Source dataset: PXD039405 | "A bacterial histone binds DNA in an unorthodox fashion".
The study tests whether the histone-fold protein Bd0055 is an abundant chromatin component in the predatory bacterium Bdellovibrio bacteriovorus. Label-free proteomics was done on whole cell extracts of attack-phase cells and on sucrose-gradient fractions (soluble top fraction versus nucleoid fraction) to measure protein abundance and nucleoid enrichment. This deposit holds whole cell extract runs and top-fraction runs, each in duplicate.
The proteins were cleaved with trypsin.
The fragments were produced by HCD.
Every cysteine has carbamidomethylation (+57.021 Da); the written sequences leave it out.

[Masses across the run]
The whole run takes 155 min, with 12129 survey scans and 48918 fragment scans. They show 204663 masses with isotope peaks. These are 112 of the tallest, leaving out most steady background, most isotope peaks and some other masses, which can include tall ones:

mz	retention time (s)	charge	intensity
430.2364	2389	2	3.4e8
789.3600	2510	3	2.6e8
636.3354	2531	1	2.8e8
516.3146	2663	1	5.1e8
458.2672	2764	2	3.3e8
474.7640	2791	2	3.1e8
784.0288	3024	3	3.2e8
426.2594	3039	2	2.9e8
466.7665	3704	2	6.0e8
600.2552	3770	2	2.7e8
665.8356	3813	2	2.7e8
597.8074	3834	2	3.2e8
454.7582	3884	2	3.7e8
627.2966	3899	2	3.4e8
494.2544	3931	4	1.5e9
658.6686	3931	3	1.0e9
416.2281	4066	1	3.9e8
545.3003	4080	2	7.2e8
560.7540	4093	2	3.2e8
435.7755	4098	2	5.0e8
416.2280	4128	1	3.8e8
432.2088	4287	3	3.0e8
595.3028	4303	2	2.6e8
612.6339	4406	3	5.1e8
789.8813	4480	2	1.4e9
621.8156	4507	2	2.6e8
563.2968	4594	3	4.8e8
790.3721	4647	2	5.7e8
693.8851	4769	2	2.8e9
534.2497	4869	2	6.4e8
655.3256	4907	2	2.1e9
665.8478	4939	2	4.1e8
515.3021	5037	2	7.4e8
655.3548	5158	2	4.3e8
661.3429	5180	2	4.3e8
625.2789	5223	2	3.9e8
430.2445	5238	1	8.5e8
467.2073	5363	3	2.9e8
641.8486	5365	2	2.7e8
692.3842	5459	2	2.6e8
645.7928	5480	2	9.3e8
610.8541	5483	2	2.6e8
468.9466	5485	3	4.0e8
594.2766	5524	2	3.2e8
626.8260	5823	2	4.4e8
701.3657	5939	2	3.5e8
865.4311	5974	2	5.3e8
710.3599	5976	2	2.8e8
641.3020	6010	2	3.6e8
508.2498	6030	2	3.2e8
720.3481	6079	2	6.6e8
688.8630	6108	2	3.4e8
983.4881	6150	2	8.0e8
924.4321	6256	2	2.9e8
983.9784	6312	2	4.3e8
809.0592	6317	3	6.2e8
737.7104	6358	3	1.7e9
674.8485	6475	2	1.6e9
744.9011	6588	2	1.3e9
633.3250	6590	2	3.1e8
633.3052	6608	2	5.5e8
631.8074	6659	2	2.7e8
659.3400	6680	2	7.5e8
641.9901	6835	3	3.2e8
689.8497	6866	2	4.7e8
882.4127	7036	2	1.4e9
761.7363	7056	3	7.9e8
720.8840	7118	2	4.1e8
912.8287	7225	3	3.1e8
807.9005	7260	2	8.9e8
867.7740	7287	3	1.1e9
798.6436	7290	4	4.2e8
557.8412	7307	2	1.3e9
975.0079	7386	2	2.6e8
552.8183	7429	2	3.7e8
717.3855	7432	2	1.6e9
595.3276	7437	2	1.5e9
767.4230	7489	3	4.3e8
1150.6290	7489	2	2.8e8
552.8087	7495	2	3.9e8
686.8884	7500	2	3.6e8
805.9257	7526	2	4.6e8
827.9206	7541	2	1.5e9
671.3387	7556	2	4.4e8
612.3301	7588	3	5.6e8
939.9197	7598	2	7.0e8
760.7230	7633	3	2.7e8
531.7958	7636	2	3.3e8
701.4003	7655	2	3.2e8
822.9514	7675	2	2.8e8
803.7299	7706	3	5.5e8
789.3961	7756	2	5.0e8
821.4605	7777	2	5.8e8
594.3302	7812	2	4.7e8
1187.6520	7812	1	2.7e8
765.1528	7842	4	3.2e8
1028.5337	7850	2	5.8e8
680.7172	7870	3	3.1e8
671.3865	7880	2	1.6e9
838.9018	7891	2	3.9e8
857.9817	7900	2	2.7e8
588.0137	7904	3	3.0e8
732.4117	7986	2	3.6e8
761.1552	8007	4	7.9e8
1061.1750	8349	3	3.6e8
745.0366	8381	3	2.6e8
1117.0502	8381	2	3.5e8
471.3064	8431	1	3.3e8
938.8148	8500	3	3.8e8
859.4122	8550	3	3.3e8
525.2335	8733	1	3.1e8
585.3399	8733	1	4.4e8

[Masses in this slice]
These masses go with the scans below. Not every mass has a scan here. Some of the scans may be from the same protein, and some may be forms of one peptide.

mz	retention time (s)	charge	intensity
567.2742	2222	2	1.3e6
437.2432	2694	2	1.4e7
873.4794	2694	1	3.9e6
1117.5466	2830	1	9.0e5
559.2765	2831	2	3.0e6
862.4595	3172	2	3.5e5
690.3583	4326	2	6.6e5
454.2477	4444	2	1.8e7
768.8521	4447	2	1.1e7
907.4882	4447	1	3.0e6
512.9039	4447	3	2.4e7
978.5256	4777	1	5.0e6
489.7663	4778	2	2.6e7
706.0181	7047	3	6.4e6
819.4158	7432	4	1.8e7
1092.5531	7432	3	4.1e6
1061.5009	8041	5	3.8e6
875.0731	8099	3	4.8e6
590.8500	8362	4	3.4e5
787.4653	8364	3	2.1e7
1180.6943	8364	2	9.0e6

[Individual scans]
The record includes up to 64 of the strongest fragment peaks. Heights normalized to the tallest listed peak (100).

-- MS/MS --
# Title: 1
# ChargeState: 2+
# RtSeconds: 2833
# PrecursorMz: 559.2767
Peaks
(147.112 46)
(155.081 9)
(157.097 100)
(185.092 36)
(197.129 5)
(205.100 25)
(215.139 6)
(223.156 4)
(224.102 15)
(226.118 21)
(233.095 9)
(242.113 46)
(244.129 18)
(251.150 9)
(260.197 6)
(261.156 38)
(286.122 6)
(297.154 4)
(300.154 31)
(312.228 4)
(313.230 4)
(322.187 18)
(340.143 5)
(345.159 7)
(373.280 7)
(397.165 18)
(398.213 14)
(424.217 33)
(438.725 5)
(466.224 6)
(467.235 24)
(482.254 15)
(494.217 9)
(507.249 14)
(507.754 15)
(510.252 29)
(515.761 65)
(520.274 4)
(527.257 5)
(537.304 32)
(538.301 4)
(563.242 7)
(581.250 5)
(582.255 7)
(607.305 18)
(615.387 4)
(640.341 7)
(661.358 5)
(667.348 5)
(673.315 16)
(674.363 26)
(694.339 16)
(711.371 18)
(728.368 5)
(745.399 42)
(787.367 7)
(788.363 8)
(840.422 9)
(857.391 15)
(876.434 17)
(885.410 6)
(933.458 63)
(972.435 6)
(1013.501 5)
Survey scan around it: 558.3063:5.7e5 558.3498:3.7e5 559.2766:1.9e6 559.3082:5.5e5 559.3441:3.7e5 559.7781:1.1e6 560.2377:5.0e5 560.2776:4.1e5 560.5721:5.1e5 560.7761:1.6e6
Candidates, best first:
  SPGMAHLYNK - 99%
Source protein: Threonine ammonia-lyase (ilvA, Q6MP14)
Matched peaks: 147.112 y_1, 155.081 int PG, 157.097 a_2, 185.092 b_2, 223.156 int HL-28, 224.102 b_3-18, 242.113 b_3, 244.129 y_2-17, 251.150 int HL, 261.156 y_2, 286.122 int PGM, 322.187 int AHL, 340.143 int MAH, 397.165 int GMAH, 424.217 y_3, 438.725 y_7(2+), 467.235 y_8(2+), 494.217 int PGMAH, 507.249 y_9-17(2+), 507.754 y_9-17(2+)+i, 515.761 y_9(2+), 520.274 y_4-17, 537.304 y_4, 563.242 b_6-18, 581.250 b_6, 607.305 int PGMAHL, 674.363 y_5, 694.339 b_7, 728.368 y_6-17, 745.399 y_6, 857.391 b_8, 876.434 y_7, 933.458 y_8, 1013.501 y_9-17

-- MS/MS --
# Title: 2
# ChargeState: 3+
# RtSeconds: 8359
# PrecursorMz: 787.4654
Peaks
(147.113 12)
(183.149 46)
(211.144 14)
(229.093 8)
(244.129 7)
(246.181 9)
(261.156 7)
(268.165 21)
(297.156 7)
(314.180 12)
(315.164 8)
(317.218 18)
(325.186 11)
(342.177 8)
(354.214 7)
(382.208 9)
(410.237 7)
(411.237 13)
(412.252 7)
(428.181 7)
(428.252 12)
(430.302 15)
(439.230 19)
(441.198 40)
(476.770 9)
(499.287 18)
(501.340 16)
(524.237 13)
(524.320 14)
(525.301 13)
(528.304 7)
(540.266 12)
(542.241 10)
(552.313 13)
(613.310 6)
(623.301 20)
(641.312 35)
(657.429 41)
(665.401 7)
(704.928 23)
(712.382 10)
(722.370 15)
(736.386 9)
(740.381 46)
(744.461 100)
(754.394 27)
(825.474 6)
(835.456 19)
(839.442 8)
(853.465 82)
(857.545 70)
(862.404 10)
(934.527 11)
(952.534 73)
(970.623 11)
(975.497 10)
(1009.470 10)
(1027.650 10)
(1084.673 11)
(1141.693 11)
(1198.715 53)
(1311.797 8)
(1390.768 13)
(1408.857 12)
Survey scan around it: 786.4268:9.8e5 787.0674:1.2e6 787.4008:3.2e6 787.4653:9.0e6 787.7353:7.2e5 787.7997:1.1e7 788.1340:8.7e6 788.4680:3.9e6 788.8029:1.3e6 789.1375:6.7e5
Candidates, best first:
  VPDLDTVIVPIGGGGLISGVALAVK - 99%
Source protein: Threonine ammonia-lyase (ilvA, Q6MP14)
Matched peaks: 147.113 y_1, 183.149 int PI-28, 211.144 int PI, 229.093 int GGGG, 244.129 int SGV, 246.181 y_2, 268.165 int PIG, 315.164 int SGVA, 317.218 y_3, 325.186 int PIGG, 382.208 int PIGGG, 430.302 y_4, 439.230 int PIGGGG, 441.198 int PDLD, 501.340 y_5, 540.266 b_5, 542.241 int PDLDT, 623.301 b_6-18, 641.312 b_6, 657.429 y_7, 704.928 y_16(2+), 712.382 a_7, 722.370 b_7-18, 740.381 b_7, 744.461 y_8, 825.474 a_8, 835.456 b_8-18, 853.465 b_8, 857.545 y_9, 934.527 b_9-18, 952.534 b_9, 970.623 y_10, 1027.650 y_11, 1084.673 y_12, 1141.693 y_13, 1198.715 y_14, 1311.797 y_15, 1390.768 b_15, 1408.857 y_16

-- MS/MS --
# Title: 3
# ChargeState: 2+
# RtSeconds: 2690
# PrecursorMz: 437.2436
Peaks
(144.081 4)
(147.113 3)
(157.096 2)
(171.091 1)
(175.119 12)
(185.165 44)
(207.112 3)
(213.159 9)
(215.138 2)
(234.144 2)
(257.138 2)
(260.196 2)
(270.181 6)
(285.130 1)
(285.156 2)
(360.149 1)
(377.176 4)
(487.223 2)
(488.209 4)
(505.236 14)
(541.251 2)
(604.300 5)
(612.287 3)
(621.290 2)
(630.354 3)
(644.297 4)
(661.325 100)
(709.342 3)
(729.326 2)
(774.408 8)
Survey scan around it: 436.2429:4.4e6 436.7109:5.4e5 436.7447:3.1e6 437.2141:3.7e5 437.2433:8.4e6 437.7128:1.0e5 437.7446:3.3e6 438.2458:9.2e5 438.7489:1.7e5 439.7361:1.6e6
Candidates, best first:
  VIGVQSDR - 99%
Source protein: Threonine ammonia-lyase (ilvA, Q6MP14)
Matched peaks: 157.096 int GV, 175.119 y_1, 185.165 a_2, 213.159 b_2, 270.181 b_3, 285.156 int GVQ, 360.149 y_3-17, 377.176 y_3, 487.223 y_4-18, 488.209 y_4-17, 505.236 y_4, 604.300 y_5, 644.297 y_6-17, 661.325 y_6, 774.408 y_7

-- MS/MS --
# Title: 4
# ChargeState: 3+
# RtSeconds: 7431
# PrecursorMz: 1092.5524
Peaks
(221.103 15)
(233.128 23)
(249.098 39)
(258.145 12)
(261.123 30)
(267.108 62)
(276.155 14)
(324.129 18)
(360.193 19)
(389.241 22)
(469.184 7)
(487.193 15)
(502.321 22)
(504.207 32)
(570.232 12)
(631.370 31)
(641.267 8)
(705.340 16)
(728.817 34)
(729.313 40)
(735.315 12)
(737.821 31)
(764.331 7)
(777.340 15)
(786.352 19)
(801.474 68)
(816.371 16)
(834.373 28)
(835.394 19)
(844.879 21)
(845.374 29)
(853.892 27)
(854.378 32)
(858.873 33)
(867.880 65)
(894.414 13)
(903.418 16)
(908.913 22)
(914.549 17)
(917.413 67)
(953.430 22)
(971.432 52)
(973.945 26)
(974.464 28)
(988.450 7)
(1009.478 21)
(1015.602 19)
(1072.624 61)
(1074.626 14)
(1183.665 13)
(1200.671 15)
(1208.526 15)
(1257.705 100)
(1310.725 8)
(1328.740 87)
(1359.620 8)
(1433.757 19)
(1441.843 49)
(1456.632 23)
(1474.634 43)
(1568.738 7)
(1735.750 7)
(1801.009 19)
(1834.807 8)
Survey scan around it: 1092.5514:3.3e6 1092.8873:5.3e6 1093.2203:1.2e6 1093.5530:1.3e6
Candidates, best first:
  EHGYTFVHPYQDPYVIAGQGTIGIEILEK selected as M+1 - 99%
Source protein: Threonine ammonia-lyase (ilvA, Q6MP14)
Matched peaks: 233.128 int PY-28, 249.098 b_2-18, 258.145 y_2-18, 261.123 int PY, 267.108 b_2, 276.155 y_2, 324.129 b_3, 360.193 int PYV, 389.241 y_3, 469.184 b_4-18, 487.193 b_4, 502.321 y_4, 504.207 int PYQD, 570.232 b_5-18, 631.370 y_5, 728.817 b_12-18(2+), 729.313 b_12-17(2+), 735.315 b_6, 737.821 b_12(2+), 777.340 b_13-18(2+), 786.352 b_13(2+), 801.474 y_7, 816.371 b_7-18, 834.373 b_7, 858.873 b_14-18(2+), 867.880 b_14(2+), 908.913 b_15-17(2+), 914.549 y_8, 917.413 b_15(2+), 953.430 b_8-18, 971.432 b_8, 973.945 b_16(2+), 1009.478 b_17(2+), 1015.602 y_9, 1072.624 y_10, 1183.665 y_11-17, 1200.671 y_11, 1257.705 y_12, 1310.725 y_13-18, 1328.740 y_13, 1359.620 b_11, 1441.843 y_14, 1456.632 b_12-18, 1474.634 b_12, 1801.009 y_17

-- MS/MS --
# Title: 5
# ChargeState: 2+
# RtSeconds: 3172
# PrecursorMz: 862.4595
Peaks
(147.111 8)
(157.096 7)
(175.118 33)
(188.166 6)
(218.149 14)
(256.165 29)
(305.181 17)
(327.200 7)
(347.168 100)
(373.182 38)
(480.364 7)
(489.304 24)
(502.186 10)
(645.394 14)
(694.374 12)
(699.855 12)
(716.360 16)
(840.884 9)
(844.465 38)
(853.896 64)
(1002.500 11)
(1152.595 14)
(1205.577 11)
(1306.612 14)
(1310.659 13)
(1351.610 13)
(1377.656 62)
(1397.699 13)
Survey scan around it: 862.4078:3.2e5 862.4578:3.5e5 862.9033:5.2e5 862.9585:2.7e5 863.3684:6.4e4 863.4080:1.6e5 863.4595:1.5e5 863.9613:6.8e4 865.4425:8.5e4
Candidates, best first:
  GVVASSAGNHAQGVALSAK - 99%
Source protein: Threonine ammonia-lyase (ilvA, Q6MP14)
Matched peaks: 147.111 y_1, 157.096 b_2, 218.149 y_2, 256.165 b_3, 305.181 y_3, 327.200 b_4, 489.304 y_5, 645.394 y_7, 1152.595 y_12, 1310.659 y_14, 1397.699 y_15

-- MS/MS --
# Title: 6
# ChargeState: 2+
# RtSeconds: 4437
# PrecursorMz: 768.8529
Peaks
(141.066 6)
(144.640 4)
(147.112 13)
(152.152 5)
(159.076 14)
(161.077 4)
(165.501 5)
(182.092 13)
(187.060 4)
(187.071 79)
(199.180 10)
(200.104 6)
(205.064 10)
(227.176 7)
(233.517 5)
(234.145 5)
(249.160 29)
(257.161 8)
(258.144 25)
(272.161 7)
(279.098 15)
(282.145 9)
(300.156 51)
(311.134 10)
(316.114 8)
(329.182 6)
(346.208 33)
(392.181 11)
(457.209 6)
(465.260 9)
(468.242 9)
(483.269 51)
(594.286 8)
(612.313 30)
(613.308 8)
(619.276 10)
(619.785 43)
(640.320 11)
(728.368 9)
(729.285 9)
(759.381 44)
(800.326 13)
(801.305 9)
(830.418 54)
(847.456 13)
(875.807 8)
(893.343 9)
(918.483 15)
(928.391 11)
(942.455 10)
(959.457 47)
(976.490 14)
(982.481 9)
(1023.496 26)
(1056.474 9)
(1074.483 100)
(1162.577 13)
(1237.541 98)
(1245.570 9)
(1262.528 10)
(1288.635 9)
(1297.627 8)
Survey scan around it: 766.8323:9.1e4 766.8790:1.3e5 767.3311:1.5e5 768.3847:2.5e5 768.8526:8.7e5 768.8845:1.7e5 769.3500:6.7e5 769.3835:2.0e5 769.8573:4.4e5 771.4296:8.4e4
Candidates, best first:
  GEIYDEAFEHAQK - 99%
Source protein: Threonine ammonia-lyase (ilvA, Q6MP14)
Matched peaks: 147.112 y_1, 159.076 a_2, 187.071 b_2, 200.104 int AQ, 257.161 y_2-18, 258.144 y_2-17, 272.161 a_3, 279.098 int YD, 282.145 b_3-18, 300.156 b_3, 316.114 int DEA, 329.182 y_3-17, 346.208 y_3, 392.181 int IYD, 483.269 y_4, 612.313 y_5, 619.276 y_10(2+), 759.381 y_6, 830.418 y_7, 959.457 y_8, 1056.474 y_9-18, 1074.483 y_9, 1237.541 y_10, 1262.528 b_11

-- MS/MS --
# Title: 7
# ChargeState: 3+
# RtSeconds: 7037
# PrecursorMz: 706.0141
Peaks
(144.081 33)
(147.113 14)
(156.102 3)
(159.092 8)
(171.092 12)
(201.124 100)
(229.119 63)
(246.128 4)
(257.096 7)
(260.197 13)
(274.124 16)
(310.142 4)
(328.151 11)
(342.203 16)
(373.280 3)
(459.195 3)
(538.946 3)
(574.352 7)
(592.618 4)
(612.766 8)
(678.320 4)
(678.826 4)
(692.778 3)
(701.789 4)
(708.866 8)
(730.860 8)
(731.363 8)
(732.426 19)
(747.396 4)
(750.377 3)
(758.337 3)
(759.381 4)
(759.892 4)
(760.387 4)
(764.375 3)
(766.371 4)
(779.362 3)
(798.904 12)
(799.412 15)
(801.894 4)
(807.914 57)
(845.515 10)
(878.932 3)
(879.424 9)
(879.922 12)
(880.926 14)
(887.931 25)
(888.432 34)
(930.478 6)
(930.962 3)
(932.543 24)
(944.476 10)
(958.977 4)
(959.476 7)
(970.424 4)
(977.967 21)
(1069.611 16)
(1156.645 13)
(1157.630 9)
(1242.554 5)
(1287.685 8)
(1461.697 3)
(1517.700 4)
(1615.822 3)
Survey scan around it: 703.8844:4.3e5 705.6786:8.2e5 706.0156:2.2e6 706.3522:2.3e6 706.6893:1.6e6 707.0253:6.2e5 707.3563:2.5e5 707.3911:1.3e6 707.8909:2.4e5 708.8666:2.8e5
Candidates, best first:
  DIICPTEMSHSISASNLLK - 90%
Source protein: Threonine ammonia-lyase (ilvA, Q6MP14)
Matched peaks: 147.113 y_1, 201.124 a_2, 229.119 b_2, 246.128 int IC-28, 260.197 y_2, 274.124 int IC, 310.142 int PTE-18, 328.151 int PTE, 342.203 b_3, 373.280 y_3, 459.195 int PTEM, 574.352 y_5, 708.866 y_13(2+), 732.426 y_7, 750.377 y_14-18(2+), 759.381 y_14(2+), 798.904 y_15-18(2+), 799.412 y_15-17(2+), 807.914 y_15(2+), 845.515 y_8, 878.932 y_16-18(2+), 879.424 y_16-17(2+), 879.922 y_16-17(2+)+i, 887.931 y_16(2+), 888.432 y_16(2+)+i, 932.543 y_9, 944.476 y_17(2+), 1069.611 y_10, 1156.645 y_11, 1287.685 y_12

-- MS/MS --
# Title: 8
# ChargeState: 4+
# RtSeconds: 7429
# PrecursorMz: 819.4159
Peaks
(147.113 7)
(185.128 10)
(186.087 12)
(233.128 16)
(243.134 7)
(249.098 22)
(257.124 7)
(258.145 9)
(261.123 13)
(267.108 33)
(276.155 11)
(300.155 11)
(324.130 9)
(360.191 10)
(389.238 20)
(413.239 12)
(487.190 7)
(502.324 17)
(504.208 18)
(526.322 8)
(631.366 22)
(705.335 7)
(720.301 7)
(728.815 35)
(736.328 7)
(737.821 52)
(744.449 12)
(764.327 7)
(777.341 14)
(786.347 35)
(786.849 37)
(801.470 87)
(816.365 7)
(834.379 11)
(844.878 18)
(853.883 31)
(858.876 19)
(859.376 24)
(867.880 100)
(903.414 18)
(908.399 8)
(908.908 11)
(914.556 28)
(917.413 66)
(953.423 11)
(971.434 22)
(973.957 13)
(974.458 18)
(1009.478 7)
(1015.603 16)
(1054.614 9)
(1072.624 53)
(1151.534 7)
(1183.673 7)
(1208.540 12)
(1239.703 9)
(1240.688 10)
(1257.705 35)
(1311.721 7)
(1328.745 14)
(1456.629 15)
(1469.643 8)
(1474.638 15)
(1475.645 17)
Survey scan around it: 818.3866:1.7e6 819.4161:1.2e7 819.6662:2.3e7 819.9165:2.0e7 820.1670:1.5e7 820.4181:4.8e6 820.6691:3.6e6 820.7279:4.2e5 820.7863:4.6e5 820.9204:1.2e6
Candidates, best first:
  EHGYTFVHPYQDPYVIAGQGTIGIEILEK - 99%
Source protein: Threonine ammonia-lyase (ilvA, Q6MP14)
Matched peaks: 147.113 y_1, 185.128 int IA, 186.087 int GQ, 233.128 int PY-28, 243.134 int IE, 249.098 b_2-18, 257.124 int AGQ, 258.145 y_2-18, 261.123 int PY, 267.108 b_2, 276.155 y_2, 300.155 int GIE, 324.130 b_3, 360.191 int PYV, 389.238 y_3, 413.239 int IGIE, 487.190 b_4, 502.324 y_4, 504.208 int PYQD, 631.366 y_5, 728.815 b_12-18(2+), 737.821 b_12(2+), 744.449 y_6, 764.327 int PYQDPY, 777.341 b_13-18(2+), 786.347 b_13(2+), 786.849 b_13(2+)+i, 801.470 y_7, 816.365 b_7-18, 834.379 b_7, 858.876 b_14-18(2+), 859.376 b_14-18(2+)+i, 867.880 b_14(2+), 908.908 b_15-17(2+), 914.556 y_8, 917.413 b_15(2+), 953.423 b_8-18, 971.434 b_8, 973.957 b_16(2+), 974.458 b_16(2+)+i, 1009.478 b_17(2+), 1015.603 y_9, 1054.614 y_10-18, 1072.624 y_10, 1239.703 y_12-18, 1257.705 y_12, 1311.721 y_13-17, 1328.745 y_13, 1456.629 b_12-18, 1474.638 b_12, 1475.645 b_12+i

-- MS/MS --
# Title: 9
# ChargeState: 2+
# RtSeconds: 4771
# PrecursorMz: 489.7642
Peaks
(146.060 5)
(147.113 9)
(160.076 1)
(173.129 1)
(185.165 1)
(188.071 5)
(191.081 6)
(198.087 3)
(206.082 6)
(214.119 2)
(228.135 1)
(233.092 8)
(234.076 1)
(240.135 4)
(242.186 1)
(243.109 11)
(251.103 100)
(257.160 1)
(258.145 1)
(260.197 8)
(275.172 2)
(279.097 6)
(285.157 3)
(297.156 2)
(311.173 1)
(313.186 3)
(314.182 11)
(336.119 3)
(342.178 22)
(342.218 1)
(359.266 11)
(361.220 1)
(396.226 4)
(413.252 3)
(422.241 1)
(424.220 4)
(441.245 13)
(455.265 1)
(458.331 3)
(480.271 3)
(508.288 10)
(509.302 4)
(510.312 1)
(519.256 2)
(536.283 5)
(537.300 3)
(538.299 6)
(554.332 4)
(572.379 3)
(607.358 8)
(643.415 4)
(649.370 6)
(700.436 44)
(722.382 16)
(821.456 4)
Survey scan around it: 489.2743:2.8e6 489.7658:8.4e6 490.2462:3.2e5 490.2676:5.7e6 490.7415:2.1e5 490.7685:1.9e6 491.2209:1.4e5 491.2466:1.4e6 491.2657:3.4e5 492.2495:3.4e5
Candidates, best first:
  DYGANVVLK - 99%
Source protein: Threonine ammonia-lyase (ilvA, Q6MP14)
Matched peaks: 147.113 y_1, 214.119 int NV, 242.186 y_2-18, 243.109 int GAN, 251.103 a_2, 260.197 y_2, 279.097 b_2, 285.157 int ANV, 313.186 int NVV, 336.119 b_3, 342.178 int GANV, 359.266 y_3, 458.331 y_4, 572.379 y_5, 643.415 y_6, 700.436 y_7

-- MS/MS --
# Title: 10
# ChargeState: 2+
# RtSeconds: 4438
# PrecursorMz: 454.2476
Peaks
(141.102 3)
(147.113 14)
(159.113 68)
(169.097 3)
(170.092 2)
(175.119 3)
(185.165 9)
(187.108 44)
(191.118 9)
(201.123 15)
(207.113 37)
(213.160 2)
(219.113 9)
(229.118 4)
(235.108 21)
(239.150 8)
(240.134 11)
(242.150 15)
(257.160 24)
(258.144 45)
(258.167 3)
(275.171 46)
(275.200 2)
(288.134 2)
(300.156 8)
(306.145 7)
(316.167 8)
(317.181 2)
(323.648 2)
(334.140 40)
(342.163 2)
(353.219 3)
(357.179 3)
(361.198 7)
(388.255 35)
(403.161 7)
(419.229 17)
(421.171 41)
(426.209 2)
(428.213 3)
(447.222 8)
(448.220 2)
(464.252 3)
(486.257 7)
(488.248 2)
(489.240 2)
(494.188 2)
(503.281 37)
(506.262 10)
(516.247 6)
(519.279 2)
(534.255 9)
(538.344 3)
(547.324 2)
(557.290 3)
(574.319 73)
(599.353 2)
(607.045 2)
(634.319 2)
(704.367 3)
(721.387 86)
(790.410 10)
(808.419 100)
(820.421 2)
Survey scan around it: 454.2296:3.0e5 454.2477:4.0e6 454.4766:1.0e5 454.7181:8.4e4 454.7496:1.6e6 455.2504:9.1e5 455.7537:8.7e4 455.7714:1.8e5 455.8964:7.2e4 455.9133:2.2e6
Candidates, best first:
  VSFADIQK - 99%
Source protein: Threonine ammonia-lyase (ilvA, Q6MP14)
Matched peaks: 147.113 y_1, 159.113 a_2, 169.097 b_2-18, 187.108 b_2, 191.118 int FA-28, 201.123 int DI-28, 207.113 int SF-28, 219.113 int FA, 229.118 int DI, 235.108 int SF, 242.150 int IQ, 257.160 y_2-18, 258.144 y_2-17, 275.171 y_2, 288.134 int SFA-18, 300.156 int ADI, 306.145 int SFA, 316.167 b_3-18, 334.140 int FAD, 357.179 int DIQ, 361.198 y_6(2+), 388.255 y_3, 421.171 int SFAD, 428.213 int ADIQ, 447.222 int FADI, 486.257 y_4-17, 503.281 y_4, 557.290 y_5-17, 574.319 y_5, 704.367 y_6-17, 721.387 y_6, 790.410 y_7-18, 808.419 y_7

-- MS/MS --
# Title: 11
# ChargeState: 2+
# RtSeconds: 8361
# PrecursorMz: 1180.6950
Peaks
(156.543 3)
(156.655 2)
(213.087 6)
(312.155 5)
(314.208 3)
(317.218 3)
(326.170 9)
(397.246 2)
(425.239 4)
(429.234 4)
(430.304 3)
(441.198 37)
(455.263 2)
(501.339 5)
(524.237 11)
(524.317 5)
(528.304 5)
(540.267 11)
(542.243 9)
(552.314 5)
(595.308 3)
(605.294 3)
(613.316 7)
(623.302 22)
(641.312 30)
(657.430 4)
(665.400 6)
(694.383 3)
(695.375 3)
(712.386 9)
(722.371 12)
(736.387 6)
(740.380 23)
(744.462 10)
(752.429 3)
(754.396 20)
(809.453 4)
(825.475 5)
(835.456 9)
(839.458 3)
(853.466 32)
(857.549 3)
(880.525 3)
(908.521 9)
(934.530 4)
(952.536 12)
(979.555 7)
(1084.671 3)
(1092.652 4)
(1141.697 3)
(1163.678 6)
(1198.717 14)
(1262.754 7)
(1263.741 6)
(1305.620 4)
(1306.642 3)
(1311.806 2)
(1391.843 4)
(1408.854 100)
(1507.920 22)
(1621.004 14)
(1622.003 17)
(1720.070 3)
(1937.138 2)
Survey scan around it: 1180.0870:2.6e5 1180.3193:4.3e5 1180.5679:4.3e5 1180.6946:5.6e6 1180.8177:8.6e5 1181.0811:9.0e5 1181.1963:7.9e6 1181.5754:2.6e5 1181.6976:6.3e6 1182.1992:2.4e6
The same neutral mass as scan 2, in a different charge state and at about the same time. Shared peaks include that scan's y_7, y_8, y_9, y_12, y_13, y_14, y_15 and y_16.
Candidates, best first:
  VPDLDTVIVPIGGGGLISGVALAVK - 99%
Source protein: Threonine ammonia-lyase (ilvA, Q6MP14)
Matched peaks: 213.087 int PD, 312.155 b_3, 314.208 int TVI, 317.218 y_3, 326.170 int PDL, 397.246 a_4, 425.239 b_4, 429.234 int LDTV, 430.304 y_4, 441.198 int PDLD, 501.339 y_5, 540.267 b_5, 542.243 int PDLDT, 613.316 a_6, 623.302 b_6-18, 641.312 b_6, 657.430 y_7, 712.386 a_7, 722.371 b_7-18, 740.380 b_7, 744.462 y_8, 825.475 a_8, 835.456 b_8-18, 853.466 b_8, 857.549 y_9, 934.530 b_9-18, 952.536 b_9, 1084.671 y_12, 1141.697 y_13, 1198.717 y_14, 1311.806 y_15, 1408.854 y_16, 1507.920 y_17, 1621.004 y_18, 1622.003 y_18+i, 1720.070 y_19

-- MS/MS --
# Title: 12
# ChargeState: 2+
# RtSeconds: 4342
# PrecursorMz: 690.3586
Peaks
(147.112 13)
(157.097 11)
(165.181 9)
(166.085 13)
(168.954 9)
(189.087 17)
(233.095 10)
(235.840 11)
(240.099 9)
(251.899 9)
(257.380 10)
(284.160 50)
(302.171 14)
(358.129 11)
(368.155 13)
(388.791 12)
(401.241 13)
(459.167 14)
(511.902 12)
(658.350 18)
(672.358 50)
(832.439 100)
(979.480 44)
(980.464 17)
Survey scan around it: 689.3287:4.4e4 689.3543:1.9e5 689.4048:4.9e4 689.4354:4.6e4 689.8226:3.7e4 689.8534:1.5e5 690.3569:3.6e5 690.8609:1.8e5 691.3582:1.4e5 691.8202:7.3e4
Candidates, best first:
  STIVM[Oxidation]PETASISK - 90%
Source protein: Threonine ammonia-lyase (ilvA, Q6MP14)
Matched peaks: 147.112 y_1, 189.087 b_2, 284.160 b_3-18, 302.171 b_3, 401.241 b_4, 832.439 y_8, 979.480 y_9

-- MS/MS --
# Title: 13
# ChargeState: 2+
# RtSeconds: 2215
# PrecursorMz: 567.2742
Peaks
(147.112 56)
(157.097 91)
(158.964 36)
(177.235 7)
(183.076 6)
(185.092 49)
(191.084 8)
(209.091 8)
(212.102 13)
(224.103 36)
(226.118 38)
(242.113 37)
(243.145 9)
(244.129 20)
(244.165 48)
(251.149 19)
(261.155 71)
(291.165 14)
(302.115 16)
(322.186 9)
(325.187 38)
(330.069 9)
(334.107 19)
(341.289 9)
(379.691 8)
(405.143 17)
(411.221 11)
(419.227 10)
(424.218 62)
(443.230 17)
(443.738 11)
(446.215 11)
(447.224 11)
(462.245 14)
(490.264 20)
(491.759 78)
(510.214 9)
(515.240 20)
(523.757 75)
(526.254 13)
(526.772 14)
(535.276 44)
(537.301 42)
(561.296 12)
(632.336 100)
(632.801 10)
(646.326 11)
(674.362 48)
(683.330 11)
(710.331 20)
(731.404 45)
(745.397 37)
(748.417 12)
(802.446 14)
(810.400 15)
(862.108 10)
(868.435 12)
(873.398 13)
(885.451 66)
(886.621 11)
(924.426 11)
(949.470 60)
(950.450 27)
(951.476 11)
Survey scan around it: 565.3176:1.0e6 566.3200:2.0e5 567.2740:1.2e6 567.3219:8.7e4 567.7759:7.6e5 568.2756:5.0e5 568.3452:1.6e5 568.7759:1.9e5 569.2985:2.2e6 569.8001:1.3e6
Against scan 1, the neutral mass is about 15.99 Da heavier. Shared peaks include scan 1's b_2, b_3, y_1, y_2, y_3, y_4, y_5 and y_6. Moved by the same mass, divided by the ion's charge: scan 1's b_7 to 710.331, b_8 to 873.398, y_9(2+) to 523.757.
Candidates, best first:
  SPGM[Oxidation]AHLYNK - 99%
Source protein: Threonine ammonia-lyase (ilvA, Q6MP14)
Matched peaks: 147.112 y_1, 157.097 a_2, 185.092 b_2, 224.103 b_3-18, 242.113 b_3, 243.145 y_2-18, 244.129 y_2-17, 251.149 int HL, 261.155 y_2, 302.115 int PGM[Oxidation], 322.186 int AHL, 424.218 y_3, 491.759 y_9-64(2+), 510.214 int PGM[Oxidation]AH, 515.240 y_9-17(2+), 523.757 y_9(2+), 535.276 p-64(2+), 537.301 y_4, 646.326 b_7-64, 674.362 y_5, 710.331 b_7, 745.397 y_6, 873.398 b_8, 885.451 y_8-64

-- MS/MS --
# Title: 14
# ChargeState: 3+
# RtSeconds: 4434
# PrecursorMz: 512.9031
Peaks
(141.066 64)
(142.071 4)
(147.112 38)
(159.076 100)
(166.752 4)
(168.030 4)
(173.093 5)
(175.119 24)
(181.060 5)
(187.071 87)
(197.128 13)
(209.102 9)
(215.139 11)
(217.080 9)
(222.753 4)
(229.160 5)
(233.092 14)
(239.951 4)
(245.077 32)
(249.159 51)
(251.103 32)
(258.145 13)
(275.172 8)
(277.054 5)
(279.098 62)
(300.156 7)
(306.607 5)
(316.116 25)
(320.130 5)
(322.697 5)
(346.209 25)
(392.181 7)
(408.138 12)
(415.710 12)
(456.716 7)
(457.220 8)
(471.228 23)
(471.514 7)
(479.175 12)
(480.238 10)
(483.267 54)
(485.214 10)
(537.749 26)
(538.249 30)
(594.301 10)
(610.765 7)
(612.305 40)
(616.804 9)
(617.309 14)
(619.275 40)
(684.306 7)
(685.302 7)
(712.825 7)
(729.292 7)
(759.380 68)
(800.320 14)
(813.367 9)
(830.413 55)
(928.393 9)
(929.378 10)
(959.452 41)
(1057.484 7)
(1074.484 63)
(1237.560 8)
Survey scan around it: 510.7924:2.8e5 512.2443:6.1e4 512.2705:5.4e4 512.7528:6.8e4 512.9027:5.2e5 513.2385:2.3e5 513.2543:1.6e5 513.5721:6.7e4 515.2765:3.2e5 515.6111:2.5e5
Same neutral mass as scan 6, in a different charge state and at about the same time. The peaks in common include that scan's y_4, y_5, y_6, y_7, y_8, y_9, y_10 and y_10(2+).
Candidates, best first:
  GEIYDEAFEHAQK - 99%
Source protein: Threonine ammonia-lyase (ilvA, Q6MP14)
Matched peaks: 147.112 y_1, 159.076 a_2, 187.071 b_2, 209.102 int HA, 217.080 int DE-28, 245.077 int DE, 251.103 int YD-28, 258.145 y_2-17, 275.172 y_2, 279.098 int YD, 300.156 b_3, 316.116 int DEA, 346.209 y_3, 392.181 int IYD, 408.138 int YDE, 415.710 y_7(2+), 471.228 y_8-18(2+), 479.175 int YDEA, 480.238 y_8(2+), 483.267 y_4, 485.214 int AFEH, 537.749 y_9(2+), 538.249 y_9(2+)+i, 594.301 y_5-18, 610.765 y_10-17(2+), 612.305 y_5, 619.275 y_10(2+), 759.380 y_6, 830.413 y_7, 959.452 y_8, 1074.484 y_9, 1237.560 y_10

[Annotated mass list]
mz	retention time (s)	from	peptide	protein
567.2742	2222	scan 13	SPGM[Oxidation]AHLYNK	ilvA
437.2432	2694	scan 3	VIGVQSDR	ilvA
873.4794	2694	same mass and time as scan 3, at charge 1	VIGVQSDR	ilvA
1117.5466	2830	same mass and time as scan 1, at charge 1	SPGMAHLYNK	ilvA
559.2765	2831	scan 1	SPGMAHLYNK	ilvA
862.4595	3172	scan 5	GVVASSAGNHAQGVALSAK	ilvA
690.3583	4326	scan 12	STIVM[Oxidation]PETASISK	ilvA
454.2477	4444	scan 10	VSFADIQK	ilvA
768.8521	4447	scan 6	GEIYDEAFEHAQK	ilvA
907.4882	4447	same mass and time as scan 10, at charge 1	VSFADIQK	ilvA
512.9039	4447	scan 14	GEIYDEAFEHAQK	ilvA
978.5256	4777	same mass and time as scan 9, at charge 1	DYGANVVLK	ilvA
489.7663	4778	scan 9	DYGANVVLK	ilvA
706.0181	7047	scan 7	DIICPTEMSHSISASNLLK	ilvA
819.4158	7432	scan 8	EHGYTFVHPYQDPYVIAGQGTIGIEILEK	ilvA
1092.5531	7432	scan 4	EHGYTFVHPYQDPYVIAGQGTIGIEILEK selected as M+1	ilvA
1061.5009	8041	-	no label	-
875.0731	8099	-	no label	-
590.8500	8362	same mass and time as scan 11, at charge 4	VPDLDTVIVPIGGGGLISGVALAVK	ilvA
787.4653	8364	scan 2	VPDLDTVIVPIGGGGLISGVALAVK	ilvA
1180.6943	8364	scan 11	VPDLDTVIVPIGGGGLISGVALAVK	ilvA

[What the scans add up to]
- Scans 1, 2, 3, 4, 5, 6, 7, 8, 9, 10, 11, 12, 13 and 14: 10 peptides of Threonine ammonia-lyase (ilvA, Q6MP14). These scans cover residues 3-10, 17-35, 71-89, 95-107, 113-134, 138-191 and 199-216 of its 403 residues.